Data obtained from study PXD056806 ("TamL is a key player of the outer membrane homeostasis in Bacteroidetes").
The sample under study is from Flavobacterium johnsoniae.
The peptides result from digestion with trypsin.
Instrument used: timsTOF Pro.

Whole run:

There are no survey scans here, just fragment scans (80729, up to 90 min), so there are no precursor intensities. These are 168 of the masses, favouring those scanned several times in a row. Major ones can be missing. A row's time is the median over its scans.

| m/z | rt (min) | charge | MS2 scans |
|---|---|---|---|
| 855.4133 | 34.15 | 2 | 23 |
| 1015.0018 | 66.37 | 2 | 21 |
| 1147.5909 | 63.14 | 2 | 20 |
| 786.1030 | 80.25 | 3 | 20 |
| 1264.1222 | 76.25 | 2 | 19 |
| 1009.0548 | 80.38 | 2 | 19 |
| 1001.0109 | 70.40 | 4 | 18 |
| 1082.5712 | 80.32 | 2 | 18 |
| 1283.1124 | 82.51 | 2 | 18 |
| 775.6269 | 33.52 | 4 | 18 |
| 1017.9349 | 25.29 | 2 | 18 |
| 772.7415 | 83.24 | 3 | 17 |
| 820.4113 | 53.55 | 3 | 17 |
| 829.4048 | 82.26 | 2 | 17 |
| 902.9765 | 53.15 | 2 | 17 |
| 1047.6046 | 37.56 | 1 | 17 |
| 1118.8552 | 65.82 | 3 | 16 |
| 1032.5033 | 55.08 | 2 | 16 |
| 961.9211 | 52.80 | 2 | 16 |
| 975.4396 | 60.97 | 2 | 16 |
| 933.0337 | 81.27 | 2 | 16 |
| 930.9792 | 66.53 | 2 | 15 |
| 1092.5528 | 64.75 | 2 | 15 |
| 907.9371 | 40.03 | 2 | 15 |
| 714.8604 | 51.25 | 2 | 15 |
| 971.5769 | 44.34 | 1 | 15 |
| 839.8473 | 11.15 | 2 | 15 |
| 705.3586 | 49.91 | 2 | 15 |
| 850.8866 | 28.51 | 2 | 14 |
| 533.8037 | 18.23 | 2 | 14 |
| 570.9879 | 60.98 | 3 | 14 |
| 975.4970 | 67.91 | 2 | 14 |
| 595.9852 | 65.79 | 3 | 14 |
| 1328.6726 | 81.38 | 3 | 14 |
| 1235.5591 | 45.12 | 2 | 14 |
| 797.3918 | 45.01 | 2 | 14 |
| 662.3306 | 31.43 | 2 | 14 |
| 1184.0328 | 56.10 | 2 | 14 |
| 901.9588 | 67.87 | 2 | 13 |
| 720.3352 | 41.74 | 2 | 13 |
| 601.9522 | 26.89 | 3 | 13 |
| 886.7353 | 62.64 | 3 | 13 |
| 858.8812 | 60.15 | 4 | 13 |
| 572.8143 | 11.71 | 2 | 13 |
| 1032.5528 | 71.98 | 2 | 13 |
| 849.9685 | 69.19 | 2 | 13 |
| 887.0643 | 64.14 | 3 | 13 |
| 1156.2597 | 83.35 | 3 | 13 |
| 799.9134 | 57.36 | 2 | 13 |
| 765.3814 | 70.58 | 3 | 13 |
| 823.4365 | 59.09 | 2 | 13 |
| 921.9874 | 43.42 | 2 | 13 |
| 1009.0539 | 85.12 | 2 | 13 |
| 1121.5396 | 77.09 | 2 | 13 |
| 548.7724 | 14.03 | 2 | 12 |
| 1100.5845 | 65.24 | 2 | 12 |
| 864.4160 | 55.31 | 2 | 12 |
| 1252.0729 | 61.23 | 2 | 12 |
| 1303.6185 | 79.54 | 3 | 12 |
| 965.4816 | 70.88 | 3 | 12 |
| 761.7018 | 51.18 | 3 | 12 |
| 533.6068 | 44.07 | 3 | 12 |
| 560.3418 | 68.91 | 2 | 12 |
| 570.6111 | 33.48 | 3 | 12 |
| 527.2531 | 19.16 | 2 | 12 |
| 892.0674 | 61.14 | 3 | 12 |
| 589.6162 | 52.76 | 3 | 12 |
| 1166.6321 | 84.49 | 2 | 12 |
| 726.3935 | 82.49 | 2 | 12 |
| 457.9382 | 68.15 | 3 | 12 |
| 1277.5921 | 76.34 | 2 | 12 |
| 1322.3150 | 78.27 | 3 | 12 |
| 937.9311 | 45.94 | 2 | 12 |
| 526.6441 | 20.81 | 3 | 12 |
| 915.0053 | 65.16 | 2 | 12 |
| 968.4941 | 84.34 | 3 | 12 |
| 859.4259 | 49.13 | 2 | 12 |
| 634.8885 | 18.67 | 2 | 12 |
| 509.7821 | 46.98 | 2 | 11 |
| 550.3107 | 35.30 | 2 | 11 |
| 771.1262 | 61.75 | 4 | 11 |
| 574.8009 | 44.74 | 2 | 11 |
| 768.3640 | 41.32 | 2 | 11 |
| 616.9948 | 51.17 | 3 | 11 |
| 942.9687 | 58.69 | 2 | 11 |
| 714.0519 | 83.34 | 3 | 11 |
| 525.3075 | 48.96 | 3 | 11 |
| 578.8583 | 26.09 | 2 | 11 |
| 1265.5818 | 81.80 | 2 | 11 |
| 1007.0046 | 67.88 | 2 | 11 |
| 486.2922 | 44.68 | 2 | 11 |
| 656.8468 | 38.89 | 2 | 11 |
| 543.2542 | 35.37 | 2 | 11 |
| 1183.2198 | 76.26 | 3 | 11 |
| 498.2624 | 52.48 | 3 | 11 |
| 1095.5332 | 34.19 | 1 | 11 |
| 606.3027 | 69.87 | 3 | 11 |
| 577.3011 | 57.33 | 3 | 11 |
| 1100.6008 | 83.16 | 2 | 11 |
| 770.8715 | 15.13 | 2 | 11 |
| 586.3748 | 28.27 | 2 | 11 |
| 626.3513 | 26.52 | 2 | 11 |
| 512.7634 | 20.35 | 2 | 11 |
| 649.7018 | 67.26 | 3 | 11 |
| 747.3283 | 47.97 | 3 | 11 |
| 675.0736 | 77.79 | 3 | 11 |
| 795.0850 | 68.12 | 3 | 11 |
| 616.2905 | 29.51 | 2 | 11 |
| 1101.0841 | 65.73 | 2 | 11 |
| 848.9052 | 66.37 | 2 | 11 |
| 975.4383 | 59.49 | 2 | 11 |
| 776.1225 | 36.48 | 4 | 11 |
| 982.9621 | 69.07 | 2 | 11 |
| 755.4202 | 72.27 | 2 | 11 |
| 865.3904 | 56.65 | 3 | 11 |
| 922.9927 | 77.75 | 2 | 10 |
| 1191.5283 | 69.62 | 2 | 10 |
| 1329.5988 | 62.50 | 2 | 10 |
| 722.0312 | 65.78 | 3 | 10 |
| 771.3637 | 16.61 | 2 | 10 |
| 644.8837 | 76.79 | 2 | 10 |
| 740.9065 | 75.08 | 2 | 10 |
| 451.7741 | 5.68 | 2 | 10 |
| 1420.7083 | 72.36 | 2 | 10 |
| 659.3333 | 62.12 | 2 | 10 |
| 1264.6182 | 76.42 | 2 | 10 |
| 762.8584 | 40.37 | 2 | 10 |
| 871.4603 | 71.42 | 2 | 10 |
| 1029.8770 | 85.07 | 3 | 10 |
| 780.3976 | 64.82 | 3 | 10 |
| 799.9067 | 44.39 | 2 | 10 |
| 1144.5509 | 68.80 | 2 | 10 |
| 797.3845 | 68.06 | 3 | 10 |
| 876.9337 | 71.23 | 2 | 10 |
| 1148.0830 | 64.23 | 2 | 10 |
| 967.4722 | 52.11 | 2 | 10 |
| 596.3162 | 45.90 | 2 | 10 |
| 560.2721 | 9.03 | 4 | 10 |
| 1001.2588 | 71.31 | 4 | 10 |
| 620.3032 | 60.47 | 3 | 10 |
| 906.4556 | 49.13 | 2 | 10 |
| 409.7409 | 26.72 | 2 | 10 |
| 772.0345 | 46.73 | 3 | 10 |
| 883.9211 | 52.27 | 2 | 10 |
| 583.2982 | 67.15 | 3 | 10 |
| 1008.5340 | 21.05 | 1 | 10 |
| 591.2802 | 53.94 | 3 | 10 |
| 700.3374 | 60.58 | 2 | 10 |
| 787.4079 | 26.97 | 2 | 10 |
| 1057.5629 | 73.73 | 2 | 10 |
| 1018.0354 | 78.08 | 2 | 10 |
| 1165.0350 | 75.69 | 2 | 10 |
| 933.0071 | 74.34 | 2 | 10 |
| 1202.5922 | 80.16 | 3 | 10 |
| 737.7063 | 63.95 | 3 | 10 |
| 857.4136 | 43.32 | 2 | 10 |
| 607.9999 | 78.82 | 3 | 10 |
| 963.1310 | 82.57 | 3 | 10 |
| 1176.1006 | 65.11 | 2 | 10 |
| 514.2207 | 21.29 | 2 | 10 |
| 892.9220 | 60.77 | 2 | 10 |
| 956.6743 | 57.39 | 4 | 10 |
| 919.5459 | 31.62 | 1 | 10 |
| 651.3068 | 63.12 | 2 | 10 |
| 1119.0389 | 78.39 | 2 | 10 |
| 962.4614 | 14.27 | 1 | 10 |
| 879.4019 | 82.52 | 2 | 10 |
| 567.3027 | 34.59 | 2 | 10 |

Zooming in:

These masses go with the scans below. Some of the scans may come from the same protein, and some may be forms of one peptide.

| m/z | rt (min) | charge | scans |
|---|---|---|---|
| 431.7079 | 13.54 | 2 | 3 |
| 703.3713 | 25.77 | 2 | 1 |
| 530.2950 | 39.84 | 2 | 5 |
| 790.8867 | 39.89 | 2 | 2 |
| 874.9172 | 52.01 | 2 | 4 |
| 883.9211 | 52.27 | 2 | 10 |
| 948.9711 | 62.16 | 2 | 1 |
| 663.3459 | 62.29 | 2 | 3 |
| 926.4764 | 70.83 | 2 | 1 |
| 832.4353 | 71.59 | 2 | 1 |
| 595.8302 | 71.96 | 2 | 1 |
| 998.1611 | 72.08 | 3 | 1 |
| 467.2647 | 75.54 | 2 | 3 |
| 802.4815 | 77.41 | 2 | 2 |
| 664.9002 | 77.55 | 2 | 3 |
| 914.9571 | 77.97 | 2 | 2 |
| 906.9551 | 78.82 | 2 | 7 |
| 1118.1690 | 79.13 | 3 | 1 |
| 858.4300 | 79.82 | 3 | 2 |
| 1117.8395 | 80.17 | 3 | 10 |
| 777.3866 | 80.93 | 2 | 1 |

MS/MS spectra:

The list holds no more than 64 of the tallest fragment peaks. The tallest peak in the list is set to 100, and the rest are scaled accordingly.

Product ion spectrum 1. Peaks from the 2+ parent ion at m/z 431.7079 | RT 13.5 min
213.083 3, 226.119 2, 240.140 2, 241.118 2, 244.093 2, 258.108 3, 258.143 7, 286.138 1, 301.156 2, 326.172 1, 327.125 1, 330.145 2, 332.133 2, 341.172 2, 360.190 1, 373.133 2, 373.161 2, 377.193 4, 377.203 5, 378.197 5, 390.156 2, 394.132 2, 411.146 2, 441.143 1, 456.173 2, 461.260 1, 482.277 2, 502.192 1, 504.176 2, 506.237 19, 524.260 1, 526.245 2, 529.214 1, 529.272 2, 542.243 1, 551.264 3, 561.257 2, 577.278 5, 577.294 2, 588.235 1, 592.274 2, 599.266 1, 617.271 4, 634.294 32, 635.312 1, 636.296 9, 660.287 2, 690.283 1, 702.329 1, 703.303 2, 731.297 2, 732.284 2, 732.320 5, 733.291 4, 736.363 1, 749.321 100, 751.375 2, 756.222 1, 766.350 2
Potential peptides:
1. LN[Deamidated]GAEMAR	confident
Assigned peaks:
- internal N[Deamidated]GA, 244.093
- internal GAE, 258.108
- a3, 258.143
- b3, 286.138
- internal N[Deamidated]GAE, 373.133
- y3, 377.193
- y4, 506.237
- y5, 577.278
- b6, 617.271
- y6, 634.294
- y7-NH3, 732.284
- y7, 749.321

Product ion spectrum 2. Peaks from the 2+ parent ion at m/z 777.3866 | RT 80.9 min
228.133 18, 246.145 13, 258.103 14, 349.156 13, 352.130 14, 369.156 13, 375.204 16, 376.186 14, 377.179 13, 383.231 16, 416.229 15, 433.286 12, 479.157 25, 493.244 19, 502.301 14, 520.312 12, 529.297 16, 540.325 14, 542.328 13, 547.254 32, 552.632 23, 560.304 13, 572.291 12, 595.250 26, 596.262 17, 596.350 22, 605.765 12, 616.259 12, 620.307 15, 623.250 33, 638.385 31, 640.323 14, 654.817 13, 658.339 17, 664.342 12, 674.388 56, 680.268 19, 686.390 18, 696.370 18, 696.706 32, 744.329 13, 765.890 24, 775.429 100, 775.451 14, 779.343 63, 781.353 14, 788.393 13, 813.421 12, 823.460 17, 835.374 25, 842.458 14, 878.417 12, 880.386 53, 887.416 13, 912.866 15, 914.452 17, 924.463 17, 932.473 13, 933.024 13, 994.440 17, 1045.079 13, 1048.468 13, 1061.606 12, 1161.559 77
Potential peptides:
1. GDGMYVGVTPALFIN	confident
Assigned peaks:
- y2-H2O, 228.133
- y2, 246.145
- internal GMY, 352.130
- y3-H2O, 375.204
- y3-NH3, 376.186
- internal TPAL, 383.231
- y5-NH3, 560.304
- a6, 595.250
- b6, 623.250
- y6, 674.388
- b7, 680.268
- y7, 775.429
- b8, 779.343
- b9, 880.386
- b11, 1048.468
- b12, 1161.559

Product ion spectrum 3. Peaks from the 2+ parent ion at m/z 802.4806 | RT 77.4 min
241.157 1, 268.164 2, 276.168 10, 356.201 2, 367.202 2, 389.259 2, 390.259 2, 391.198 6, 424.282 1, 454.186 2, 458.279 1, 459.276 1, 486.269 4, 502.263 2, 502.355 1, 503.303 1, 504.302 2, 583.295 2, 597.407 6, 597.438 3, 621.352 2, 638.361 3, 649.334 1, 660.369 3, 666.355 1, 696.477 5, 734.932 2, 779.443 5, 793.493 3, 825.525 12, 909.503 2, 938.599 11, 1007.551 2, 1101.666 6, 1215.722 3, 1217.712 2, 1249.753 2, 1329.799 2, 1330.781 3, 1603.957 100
Potential peptides:
1. FKLNYIEVPLLVR	confident
Assigned peaks:
- b2, 276.168
- b3, 389.259
- internal LNY, 391.198
- b4-NH3, 486.269
- b4, 503.303
- y5, 597.407
- b5-NH3, 649.334
- b5, 666.355
- y6, 696.477
- b6, 779.443
- prec-H2O^2+, 793.493
- y7, 825.525
- y8, 938.599
- b8, 1007.551
- y9, 1101.666
- y10, 1215.722
- b10, 1217.712
- b11, 1330.781
- prec, 1603.957

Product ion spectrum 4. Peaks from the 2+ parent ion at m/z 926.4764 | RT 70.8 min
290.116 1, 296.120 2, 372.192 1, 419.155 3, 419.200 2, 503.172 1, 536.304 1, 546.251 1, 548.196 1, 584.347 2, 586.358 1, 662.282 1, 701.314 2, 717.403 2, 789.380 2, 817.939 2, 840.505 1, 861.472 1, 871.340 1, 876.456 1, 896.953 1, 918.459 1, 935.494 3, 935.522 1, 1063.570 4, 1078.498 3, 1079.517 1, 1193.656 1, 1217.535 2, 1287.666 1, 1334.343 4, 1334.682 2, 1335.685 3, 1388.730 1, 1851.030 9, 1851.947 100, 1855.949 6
Potential peptides:
1. MSAEELKQFQILQMR	fairly confident
Assigned peaks:
- b3, 290.116
- b4, 419.155
- b5, 548.196
- y11^2+, 717.403
- b7, 789.380
- y7, 935.522
- y8, 1063.570
- prec, 1851.947

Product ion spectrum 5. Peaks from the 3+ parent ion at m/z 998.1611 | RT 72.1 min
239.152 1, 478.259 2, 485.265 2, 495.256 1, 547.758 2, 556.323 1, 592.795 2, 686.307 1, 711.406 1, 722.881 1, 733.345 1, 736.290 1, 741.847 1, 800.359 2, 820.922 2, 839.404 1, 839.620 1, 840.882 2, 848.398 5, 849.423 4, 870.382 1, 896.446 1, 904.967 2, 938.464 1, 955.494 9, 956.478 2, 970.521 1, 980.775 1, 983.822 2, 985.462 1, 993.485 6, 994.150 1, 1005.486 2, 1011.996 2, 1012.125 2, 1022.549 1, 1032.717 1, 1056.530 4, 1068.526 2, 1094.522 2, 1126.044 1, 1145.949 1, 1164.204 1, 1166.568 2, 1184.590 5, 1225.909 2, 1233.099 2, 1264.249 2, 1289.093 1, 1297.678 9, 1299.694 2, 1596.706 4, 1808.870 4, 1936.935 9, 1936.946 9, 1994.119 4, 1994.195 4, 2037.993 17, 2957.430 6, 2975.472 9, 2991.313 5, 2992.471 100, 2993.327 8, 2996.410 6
Potential peptides:
1. QKLDFGGAYNSTAENVLQTPYTVANYK	fairly confident
Assigned peaks:
- b2-H2O, 239.152
- b4, 485.265
- y4, 495.256
- b10^2+, 547.758
- y10^2+, 592.795
- b14-NH3^2+, 733.345
- b14^2+, 741.847
- b16-H2O^2+, 839.404
- b16^2+, 848.398
- b17-NH3^2+, 896.446
- y8-NH3, 938.464
- y8, 955.494
- y9, 1056.530
- b10, 1094.522
- y10-H2O, 1166.568
- y10, 1184.590
- y11, 1297.678
- b15, 1596.706
- b17, 1808.870
- b18, 1936.935
- b19, 2037.993
- prec, 2992.471

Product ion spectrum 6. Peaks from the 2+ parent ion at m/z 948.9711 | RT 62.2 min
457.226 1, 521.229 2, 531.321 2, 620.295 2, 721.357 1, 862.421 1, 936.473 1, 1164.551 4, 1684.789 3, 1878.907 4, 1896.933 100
Potential peptides:
1. IVEDYLNNEFEDRLK	fairly confident
Assigned peaks:
- b4, 457.226
- y4, 531.321
- b5, 620.295
- y7, 936.473
- y9, 1164.551
- y13, 1684.789
- prec, 1896.933

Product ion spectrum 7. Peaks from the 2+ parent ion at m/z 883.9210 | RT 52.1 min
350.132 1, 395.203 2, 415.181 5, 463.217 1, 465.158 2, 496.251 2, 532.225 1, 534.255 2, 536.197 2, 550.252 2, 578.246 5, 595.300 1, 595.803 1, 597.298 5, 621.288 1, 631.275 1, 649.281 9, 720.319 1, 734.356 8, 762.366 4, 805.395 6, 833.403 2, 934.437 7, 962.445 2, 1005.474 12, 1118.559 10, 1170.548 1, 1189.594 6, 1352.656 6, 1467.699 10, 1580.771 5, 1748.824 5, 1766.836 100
Potential peptides:
1. ADIDYALAEAHTTYGR	confident
Assigned peaks:
- internal DYA, 350.132
- y3, 395.203
- b4, 415.181
- internal IDYA, 463.217
- y4, 496.251
- a5, 550.252
- b5, 578.246
- y11^2+, 595.300
- y11^2+ M+1, 595.803
- y5, 597.298
- a6, 621.288
- b6-H2O, 631.275
- b6, 649.281
- y6, 734.356
- b7, 762.366
- y7, 805.395
- b8, 833.403
- y8, 934.437
- b9, 962.445
- y9, 1005.474
- y10, 1118.559
- b11, 1170.548
- y11, 1189.594
- y12, 1352.656
- y14, 1580.771
- prec, 1766.836

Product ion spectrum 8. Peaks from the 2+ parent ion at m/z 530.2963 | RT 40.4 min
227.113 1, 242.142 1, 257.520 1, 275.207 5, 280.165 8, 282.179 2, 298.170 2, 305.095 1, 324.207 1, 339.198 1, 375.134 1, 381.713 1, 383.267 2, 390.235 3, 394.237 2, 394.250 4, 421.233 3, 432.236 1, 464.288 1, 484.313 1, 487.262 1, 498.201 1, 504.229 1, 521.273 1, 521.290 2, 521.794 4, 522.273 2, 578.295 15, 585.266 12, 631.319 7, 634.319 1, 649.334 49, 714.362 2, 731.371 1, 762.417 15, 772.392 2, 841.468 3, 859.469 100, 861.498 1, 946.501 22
Potential peptides:
1. LSPLAGMDKK	confident
Assigned peaks:
- y2, 275.207
- b3-H2O, 280.165
- internal PLA, 282.179
- internal AGMD, 375.134
- y7^2+, 381.713
- y3, 390.235
- y8-H2O^2+, 421.233
- b5-H2O, 464.288
- y4, 521.273
- prec-H2O^2+, 521.290
- y5, 578.295
- internal PLAGMD, 585.266
- y6-H2O, 631.319
- y6, 649.334
- y7, 762.417
- y8-H2O, 841.468
- y8, 859.469
- y9, 946.501

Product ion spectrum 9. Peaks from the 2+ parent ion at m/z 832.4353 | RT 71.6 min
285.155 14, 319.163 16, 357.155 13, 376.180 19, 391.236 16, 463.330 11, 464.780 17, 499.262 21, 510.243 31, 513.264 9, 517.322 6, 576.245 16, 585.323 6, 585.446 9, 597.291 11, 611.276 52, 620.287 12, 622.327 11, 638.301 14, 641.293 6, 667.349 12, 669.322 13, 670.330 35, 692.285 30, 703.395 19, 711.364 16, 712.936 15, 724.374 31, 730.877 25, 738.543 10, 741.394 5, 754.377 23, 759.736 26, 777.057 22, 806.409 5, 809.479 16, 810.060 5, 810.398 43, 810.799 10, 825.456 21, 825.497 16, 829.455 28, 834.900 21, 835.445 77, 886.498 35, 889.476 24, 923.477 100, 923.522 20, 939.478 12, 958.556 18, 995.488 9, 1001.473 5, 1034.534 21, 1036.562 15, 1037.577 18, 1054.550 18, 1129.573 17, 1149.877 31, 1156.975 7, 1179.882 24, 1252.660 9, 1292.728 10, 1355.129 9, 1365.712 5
Potential peptides:
1. GLQNNTILTSFVDNK	fairly confident
Assigned peaks:
- y3, 376.180
- b6-NH3, 611.276
- y5, 622.327
- b7-NH3, 724.374
- b7, 741.394
- y7, 810.398
- y8, 923.477
- y9, 1036.562
- y12, 1365.712

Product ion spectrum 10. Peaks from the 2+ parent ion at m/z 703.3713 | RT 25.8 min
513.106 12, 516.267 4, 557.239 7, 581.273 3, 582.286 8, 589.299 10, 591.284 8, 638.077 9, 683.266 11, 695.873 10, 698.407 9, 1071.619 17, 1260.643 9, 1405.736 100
Potential peptides:
1. NGYKQLLQEGQK	fairly confident
Assigned peaks:
- y5, 589.299
- b5, 591.284
- y9, 1071.619
- prec, 1405.736

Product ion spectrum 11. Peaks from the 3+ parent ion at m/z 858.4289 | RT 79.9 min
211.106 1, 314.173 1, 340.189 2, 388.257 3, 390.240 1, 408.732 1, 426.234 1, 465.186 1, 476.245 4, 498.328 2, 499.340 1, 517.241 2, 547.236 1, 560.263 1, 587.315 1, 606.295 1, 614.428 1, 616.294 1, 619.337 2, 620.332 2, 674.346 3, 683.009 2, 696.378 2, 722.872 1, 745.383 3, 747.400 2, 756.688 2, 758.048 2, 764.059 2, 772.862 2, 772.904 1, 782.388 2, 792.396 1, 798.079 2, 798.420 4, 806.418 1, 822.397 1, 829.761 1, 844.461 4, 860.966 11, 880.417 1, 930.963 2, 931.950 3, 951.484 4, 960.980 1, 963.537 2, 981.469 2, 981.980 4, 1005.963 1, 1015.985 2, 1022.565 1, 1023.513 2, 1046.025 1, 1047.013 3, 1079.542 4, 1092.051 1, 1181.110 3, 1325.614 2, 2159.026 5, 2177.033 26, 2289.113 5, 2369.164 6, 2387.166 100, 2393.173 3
Potential peptides:
1. SVPLSQTFAVFADMGAGFQTQKDK	fairly confident
Assigned peaks:
- y3, 390.240
- internal PLSQ, 426.234
- y8^2+, 476.245
- y5, 619.337
- internal PLSQTF, 674.346
- y6, 747.400
- y17^2+, 930.963
- y8, 951.484
- y18^2+, 981.469
- y10, 1079.542
- y12, 1325.614
- y20-H2O, 2159.026
- y20, 2177.033
- y22-H2O, 2369.164
- y22, 2387.166

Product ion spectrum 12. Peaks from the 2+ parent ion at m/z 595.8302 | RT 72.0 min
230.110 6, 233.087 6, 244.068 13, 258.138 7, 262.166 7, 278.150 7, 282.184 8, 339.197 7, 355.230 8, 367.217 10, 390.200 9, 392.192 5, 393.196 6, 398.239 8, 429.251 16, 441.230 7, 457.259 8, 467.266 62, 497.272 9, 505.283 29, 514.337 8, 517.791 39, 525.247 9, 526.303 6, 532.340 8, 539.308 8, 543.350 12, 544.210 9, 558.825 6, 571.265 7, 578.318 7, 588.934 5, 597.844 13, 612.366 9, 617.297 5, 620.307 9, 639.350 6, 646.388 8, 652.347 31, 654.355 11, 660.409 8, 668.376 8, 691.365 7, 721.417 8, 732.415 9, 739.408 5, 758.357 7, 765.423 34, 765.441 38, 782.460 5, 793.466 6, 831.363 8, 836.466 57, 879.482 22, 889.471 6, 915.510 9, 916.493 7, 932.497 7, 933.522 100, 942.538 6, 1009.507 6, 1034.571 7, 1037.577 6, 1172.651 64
Potential peptides:
1. GVTPALFINMK	confident
Assigned peaks:
- y2, 278.150
- y3, 392.192
- internal PALF, 429.251
- y8^2+, 467.266
- y4, 505.283
- y9^2+, 517.791
- b6, 539.308
- y5, 652.347
- b7-H2O, 668.376
- y6, 765.441
- y7, 836.466
- y8-NH3, 916.493
- y8, 933.522
- y9, 1034.571

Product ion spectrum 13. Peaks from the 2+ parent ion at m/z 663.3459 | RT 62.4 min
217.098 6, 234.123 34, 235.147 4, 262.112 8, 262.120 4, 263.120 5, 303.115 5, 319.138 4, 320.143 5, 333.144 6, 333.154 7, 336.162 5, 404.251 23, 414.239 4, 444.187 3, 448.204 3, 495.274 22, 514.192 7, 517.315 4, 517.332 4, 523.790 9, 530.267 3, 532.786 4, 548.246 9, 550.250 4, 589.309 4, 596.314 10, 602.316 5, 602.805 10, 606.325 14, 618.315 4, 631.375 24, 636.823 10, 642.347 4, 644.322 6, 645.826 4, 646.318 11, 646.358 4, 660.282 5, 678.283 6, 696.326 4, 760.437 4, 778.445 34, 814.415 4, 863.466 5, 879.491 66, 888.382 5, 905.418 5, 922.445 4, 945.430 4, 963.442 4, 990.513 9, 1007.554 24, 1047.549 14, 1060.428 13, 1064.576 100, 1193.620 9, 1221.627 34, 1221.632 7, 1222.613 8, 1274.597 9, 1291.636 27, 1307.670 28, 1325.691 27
Potential peptides:
1. NFGQTFNIGISK	confident
Assigned peaks:
- a2, 234.123
- b2, 262.120
- b3, 319.138
- internal FGQ, 333.154
- y4, 404.251
- y9-H2O^2+, 495.274
- y5, 517.332
- y10-H2O^2+, 523.790
- y10^2+, 532.786
- b5, 548.246
- y11^2+, 606.325
- y6, 631.375
- b6-NH3, 678.283
- y7-H2O, 760.437
- y7, 778.445
- y8, 879.491
- b8-NH3, 905.418
- b8, 922.445
- y9-NH3, 990.513
- y9, 1007.554
- y10-NH3, 1047.549
- y10, 1064.576
- y11-H2O, 1193.620
- prec, 1325.691

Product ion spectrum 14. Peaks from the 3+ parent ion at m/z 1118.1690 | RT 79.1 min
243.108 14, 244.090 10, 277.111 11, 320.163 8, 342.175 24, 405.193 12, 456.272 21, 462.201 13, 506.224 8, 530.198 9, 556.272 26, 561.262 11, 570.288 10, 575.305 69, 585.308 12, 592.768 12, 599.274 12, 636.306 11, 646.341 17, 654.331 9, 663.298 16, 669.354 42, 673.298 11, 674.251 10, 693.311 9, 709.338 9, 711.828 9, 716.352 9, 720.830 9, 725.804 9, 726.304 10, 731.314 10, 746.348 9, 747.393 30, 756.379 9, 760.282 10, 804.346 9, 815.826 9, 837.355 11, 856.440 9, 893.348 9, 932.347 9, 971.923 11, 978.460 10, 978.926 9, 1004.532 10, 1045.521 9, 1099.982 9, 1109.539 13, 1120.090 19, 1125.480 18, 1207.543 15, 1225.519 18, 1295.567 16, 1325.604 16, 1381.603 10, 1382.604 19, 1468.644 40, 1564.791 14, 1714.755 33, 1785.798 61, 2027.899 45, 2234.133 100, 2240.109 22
Potential peptides:
1. VGYQFNDNWTVGGEFAVSSSN[Deamidated]DETTAGIEEK	tentative
Assigned peaks:
- b3, 320.163
- y3, 405.193
- y5, 575.305
- y6, 646.341
- b6, 709.338
- y14-H2O^2+, 725.804
- y14-NH3^2+, 726.304
- y7, 747.393
- y11, 1207.543
- b10, 1225.519
- b12, 1381.603
- y14, 1468.644
- b15, 1714.755
- b16, 1785.798

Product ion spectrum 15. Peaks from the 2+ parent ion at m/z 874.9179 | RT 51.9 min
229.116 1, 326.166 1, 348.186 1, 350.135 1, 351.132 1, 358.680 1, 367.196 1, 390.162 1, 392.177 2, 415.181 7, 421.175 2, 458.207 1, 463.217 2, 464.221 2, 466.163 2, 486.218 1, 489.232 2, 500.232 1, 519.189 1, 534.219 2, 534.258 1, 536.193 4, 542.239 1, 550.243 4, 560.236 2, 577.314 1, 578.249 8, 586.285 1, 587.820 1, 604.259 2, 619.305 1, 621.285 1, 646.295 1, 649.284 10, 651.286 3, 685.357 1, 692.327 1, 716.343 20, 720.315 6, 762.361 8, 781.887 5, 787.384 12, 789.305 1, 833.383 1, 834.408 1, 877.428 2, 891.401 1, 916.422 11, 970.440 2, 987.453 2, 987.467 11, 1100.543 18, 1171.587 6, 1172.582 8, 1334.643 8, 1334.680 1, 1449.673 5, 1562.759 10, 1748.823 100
Potential peptides:
1. ADIDYALAEAHT[Dehydrated]TYGR	tentative
2. ADIDYALAEAHTT[Dehydrated]YGR	tentative
Assigned peaks (top candidate):
- internal DI, 229.116
- internal DYA, 350.135
- b4, 415.181
- internal IDYA, 463.217
- b5-H2O, 560.236
- b5, 578.249
- y11^2+, 586.285
- a6, 621.285
- b6, 649.284
- y6, 716.343
- b7, 762.361
- y14^2+, 781.887
- y7, 787.384
- y8, 916.422
- y9-NH3, 970.440
- y9, 987.467
- y10, 1100.543
- y11, 1171.587
- y11 M+1, 1172.582
- y12, 1334.643
- y13, 1449.673
- y14, 1562.759
- prec, 1748.823

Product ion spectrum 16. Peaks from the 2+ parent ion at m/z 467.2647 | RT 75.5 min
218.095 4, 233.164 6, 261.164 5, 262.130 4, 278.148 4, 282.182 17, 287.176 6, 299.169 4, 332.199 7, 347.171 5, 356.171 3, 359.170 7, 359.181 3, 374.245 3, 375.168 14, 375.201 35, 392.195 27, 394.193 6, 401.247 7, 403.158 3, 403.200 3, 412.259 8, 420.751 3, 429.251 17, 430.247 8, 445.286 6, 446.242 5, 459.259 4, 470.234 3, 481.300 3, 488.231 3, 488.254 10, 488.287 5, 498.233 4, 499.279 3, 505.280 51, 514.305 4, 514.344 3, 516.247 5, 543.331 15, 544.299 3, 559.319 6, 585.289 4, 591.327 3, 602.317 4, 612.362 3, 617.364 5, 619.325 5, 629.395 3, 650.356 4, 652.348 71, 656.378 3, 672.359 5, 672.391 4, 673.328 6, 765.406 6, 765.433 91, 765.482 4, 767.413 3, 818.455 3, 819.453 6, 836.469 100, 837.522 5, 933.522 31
Against scan 12, this peptide measures about 257.13 Da lighter. Recurring here: scan 12's y3, y4, y5, y6 and y7. Moved by the same mass: scan 12's b6 to 282.182 (b3 here).
Potential peptides:
1. PALFINMK	confident
Assigned peaks:
- b3, 282.182
- internal ALF, 332.199
- internal LFI, 374.245
- y3-NH3, 375.168
- internal FIN, 375.201
- y3, 392.195
- b4, 429.251
- y4-NH3, 488.254
- internal LFIN, 488.287
- y4, 505.280
- y5, 652.348
- b6, 656.378
- y6, 765.433
- y7, 836.469
- prec, 933.522

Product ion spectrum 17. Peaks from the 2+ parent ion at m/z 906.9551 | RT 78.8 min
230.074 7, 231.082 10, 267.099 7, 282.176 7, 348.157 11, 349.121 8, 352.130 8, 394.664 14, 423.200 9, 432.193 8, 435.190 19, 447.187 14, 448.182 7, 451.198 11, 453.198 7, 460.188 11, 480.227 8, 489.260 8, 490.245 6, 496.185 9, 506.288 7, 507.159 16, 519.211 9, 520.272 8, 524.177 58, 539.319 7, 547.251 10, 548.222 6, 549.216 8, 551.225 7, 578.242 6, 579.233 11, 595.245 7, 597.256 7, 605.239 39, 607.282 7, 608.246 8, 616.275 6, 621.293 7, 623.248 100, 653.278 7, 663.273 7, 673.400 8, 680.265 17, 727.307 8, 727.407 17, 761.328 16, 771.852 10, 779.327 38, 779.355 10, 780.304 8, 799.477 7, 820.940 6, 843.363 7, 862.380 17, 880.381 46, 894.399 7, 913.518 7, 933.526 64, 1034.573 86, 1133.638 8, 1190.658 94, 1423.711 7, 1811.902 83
Against scan 2, this peptide measures about 259.14 Da heavier. Recurring here: that scan's b6, b7, b8 and b9. Moved by the same mass: scan 2's y6 to 933.526 (y8 here), y7 to 1034.573 (y9 here).
Potential peptides:
1. GDGMYVGVTPALFINMK	fairly confident
Assigned peaks:
- b3, 230.074
- internal GMY, 352.130
- internal GMYV, 451.198
- a5, 496.185
- b5, 524.177
- b6-H2O, 605.239
- b6, 623.248
- b7, 680.265
- b8-H2O, 761.328
- b8, 779.327
- y15^2+, 820.940
- b9-H2O, 862.380
- b9, 880.381
- y8, 933.526
- y9, 1034.573
- y10, 1133.638
- y11, 1190.658

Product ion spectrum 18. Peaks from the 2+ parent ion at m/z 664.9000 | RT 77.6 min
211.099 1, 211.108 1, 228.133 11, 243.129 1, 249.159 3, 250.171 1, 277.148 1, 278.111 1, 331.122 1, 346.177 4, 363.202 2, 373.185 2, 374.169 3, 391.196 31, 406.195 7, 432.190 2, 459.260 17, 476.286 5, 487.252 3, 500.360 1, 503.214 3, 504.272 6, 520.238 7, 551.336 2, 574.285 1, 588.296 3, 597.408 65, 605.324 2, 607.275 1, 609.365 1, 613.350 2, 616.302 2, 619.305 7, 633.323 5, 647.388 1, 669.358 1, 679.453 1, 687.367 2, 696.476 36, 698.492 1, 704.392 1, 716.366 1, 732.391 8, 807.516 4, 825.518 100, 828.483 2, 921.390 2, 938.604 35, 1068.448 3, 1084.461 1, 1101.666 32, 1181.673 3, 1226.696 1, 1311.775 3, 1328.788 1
Against scan 3, the neutral mass is about 275.16 Da lighter. Shared peaks include that scan's y5, y6, y7, y8 and y9. Moved by the same mass: scan 3's b5 to 391.196 (b3 here), b8 to 732.391 (b6 here).
Potential peptides:
1. LNYIEVPLLVR	confident
Assigned peaks:
- b2-NH3, 211.108
- b2, 228.133
- internal NY, 278.111
- a3, 363.202
- b3-H2O, 373.185
- b3-NH3, 374.169
- b3, 391.196
- internal YIE, 406.195
- b4-NH3, 487.252
- y4, 500.360
- internal NYIE, 520.238
- y9^2+, 551.336
- y5, 597.408
- a5, 605.324
- b5-NH3, 616.302
- b5, 633.323
- y6-NH3, 679.453
- y6, 696.476
- b6, 732.391
- y7-H2O, 807.516
- y7, 825.518
- y8, 938.604
- y9, 1101.666
- prec, 1328.788

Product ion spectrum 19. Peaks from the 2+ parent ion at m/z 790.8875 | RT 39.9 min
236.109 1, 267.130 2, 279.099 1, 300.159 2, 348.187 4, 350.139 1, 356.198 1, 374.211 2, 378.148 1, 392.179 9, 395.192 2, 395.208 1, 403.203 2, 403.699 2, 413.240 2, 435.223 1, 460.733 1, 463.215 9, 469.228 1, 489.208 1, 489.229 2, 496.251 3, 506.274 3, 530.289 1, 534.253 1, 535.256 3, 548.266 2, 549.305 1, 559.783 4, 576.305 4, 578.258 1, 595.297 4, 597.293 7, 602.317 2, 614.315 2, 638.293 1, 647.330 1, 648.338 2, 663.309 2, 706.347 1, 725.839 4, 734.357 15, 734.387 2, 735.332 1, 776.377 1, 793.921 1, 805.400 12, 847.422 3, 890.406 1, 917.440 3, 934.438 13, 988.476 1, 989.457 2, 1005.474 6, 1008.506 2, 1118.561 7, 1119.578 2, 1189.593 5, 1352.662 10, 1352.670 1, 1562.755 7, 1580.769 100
Against scan 7, the neutral mass is about 186.07 Da lighter. Recurring here: scan 7's y6, y7, y8, y9, y10, y11, y11^2+ and y12. Shifted by that mass: scan 7's b5 to 392.179 (b3 here), b6 to 463.215 (b4 here), b7 to 576.305 (b5 here), b8 to 647.330 (b6 here), b9 to 776.377 (b7 here).
Potential peptides:
1. IDYALAEAHTTYGR	confident
Assigned peaks:
- internal DY, 279.099
- b3, 392.179
- y3, 395.208
- y7^2+, 403.203
- a4, 435.223
- b4, 463.215
- y4, 496.251
- b10-H2O^2+, 534.253
- y10^2+, 559.783
- b5, 576.305
- y11^2+, 595.297
- y5, 597.293
- b6, 647.330
- y13-NH3^2+, 725.839
- y6, 734.357
- b7, 776.377
- y7, 805.400
- b8, 847.422
- y8, 934.438
- y9, 1005.474
- y10, 1118.561
- y11, 1189.593
- y12, 1352.662
- prec, 1580.769

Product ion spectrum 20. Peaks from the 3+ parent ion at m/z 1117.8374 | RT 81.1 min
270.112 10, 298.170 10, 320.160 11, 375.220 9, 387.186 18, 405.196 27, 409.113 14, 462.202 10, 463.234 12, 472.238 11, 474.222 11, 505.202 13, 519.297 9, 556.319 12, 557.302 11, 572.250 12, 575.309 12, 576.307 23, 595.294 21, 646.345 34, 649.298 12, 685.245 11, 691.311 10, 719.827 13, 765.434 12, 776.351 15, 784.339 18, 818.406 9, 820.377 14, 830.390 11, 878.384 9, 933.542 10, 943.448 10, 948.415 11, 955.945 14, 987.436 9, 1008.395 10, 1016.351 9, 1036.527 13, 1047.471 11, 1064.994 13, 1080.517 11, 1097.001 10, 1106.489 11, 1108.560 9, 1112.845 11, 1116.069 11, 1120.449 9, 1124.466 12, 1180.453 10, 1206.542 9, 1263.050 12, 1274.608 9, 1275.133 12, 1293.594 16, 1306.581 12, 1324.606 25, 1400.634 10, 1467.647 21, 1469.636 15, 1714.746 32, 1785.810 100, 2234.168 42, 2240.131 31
Potential peptides:
1. VGYQFNDNWTVGGEFAVSSSNDETTAGIEEK	fairly confident
Assigned peaks:
- b3, 320.160
- y3-H2O, 387.186
- y3, 405.196
- internal QFND, 505.202
- y5-H2O, 557.302
- y5, 575.309
- b5, 595.294
- y6, 646.345
- b6-H2O, 691.311
- y18-H2O^2+, 948.415
- b9-H2O, 1106.489
- b9, 1124.466
- y11, 1206.542
- y12, 1293.594
- b11-H2O, 1306.581
- b11, 1324.606
- y14, 1467.647
- b15, 1714.746
- b16, 1785.810

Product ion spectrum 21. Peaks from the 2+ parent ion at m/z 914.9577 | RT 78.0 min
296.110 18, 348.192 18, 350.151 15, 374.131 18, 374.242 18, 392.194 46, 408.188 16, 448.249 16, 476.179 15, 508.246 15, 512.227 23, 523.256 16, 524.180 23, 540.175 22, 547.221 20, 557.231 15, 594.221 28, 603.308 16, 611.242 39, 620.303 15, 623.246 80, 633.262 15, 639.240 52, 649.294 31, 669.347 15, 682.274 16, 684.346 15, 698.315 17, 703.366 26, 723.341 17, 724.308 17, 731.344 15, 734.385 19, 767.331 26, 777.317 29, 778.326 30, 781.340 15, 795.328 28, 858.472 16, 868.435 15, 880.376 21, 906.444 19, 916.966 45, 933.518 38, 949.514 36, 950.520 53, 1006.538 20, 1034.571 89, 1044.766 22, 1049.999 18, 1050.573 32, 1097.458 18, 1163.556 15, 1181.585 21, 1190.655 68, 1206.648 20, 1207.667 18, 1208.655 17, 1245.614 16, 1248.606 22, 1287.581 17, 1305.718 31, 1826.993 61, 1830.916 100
Compared with scan 17, this peptide measures about 16.01 Da heavier. The peaks in common include scan 17's y8, y9 and y11. Moved by the same mass: that scan's b5 to 540.175, b6 to 639.240, b8 to 795.328.
Potential peptides:
1. GDGM[Oxidation]YVGVTPALFINMK	fairly confident
Assigned peaks:
- internal LFI, 374.242
- y3, 392.194
- b5, 540.175
- a6, 611.242
- b6, 639.240
- a8, 767.331
- b8-H2O, 777.317
- b8, 795.328
- prec-NH3^2+, 906.444
- y8, 933.518
- y9, 1034.571
- y11, 1190.655

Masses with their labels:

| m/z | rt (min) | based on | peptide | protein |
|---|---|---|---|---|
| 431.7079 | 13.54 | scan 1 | LN[Deamidated]GAEMAR | rpsC |
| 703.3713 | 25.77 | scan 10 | NGYKQLLQEGQK | Alginate export (A0A1M5ILD4) |
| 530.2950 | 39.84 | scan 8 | LSPLAGMDKK | rpsC |
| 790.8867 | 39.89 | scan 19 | IDYALAEAHTTYGR | rpsC |
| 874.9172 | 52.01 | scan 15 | ADIDYALAEAHT[Dehydrated]TYGR (site uncertain) | rpsC |
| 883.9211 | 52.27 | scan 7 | ADIDYALAEAHTTYGR | rpsC |
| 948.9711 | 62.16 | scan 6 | IVEDYLNNEFEDRLK | DUF4294 domain-containing protein (A0A1M5VXC2) |
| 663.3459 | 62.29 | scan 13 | NFGQTFNIGISK | Outer membrane protein beta-barrel domain-containing protein (O30488) |
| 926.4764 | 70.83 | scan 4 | MSAEELKQFQILQMR | DUF4294 domain-containing protein (A0A1M5VXC2) |
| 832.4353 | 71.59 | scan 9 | GLQNNTILTSFVDNK | DNA-binding transcriptional regulator, CsgD family (A0A1M5GE17) |
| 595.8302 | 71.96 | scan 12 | GVTPALFINMK | Outer membrane protein beta-barrel domain-containing protein (O30488) |
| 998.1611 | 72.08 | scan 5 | QKLDFGGAYNSTAENVLQTPYTVANYK | Alginate export (A0A1M5ILD4) |
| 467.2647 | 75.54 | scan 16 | PALFINMK | Outer membrane protein beta-barrel domain-containing protein (O30488) |
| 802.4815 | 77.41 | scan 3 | FKLNYIEVPLLVR | Outer membrane protein beta-barrel domain-containing protein (A5FHH3) |
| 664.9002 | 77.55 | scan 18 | LNYIEVPLLVR | Outer membrane protein beta-barrel domain-containing protein (A5FHH3) |
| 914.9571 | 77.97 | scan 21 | GDGM[Oxidation]YVGVTPALFINMK | Outer membrane protein beta-barrel domain-containing protein (O30488) |
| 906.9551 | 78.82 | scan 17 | GDGMYVGVTPALFINMK | Outer membrane protein beta-barrel domain-containing protein (O30488) |
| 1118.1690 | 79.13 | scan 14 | VGYQFNDNWTVGGEFAVSSSN[Deamidated]DETTAGIEEK (uncertain) | Outer membrane protein beta-barrel domain-containing protein (O30488), if the peptide is right |
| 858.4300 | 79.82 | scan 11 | SVPLSQTFAVFADMGAGFQTQKDK | Outer membrane protein beta-barrel domain-containing protein (O30488) |
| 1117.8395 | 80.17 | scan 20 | VGYQFNDNWTVGGEFAVSSSNDETTAGIEEK | Outer membrane protein beta-barrel domain-containing protein (O30488) |
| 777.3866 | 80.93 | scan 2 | GDGMYVGVTPALFIN | Outer membrane protein beta-barrel domain-containing protein (O30488) |

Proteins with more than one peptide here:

- Scans 1, 7, 8, 15 and 19: 4 peptides of Small ribosomal subunit protein uS3 (rpsC, A5FMZ4). These scans cover residues 156-163, 179-194 and 212-221 of its 252 residues.
- Scans 2, 11, 12, 13, 16, 17, 20 and 21: 7 peptides of Outer membrane protein beta-barrel domain-containing protein (SAMN05444388_101417, O30488). These scans cover residues 54-84, 97-120, 133-149 and 181-192 of its 194 residues. Scan 14 may belong here too.
- Scans 3 and 18: 2 peptides of Outer membrane protein beta-barrel domain-containing protein (Fjoh_2314, A5FHH3). These scans cover residues 101-113 of its 214 residues.
- Scans 4 and 6: 2 peptides of DUF4294 domain-containing protein (SAMN05444388_1212, A0A1M5VXC2). These scans cover residues 57-71 and 108-122 of its 227 residues.
- Scans 5 and 10: 2 peptides of Alginate export (SAMN05444388_102158, A0A1M5ILD4). These scans cover residues 37-48 and 150-176 of its 419 residues.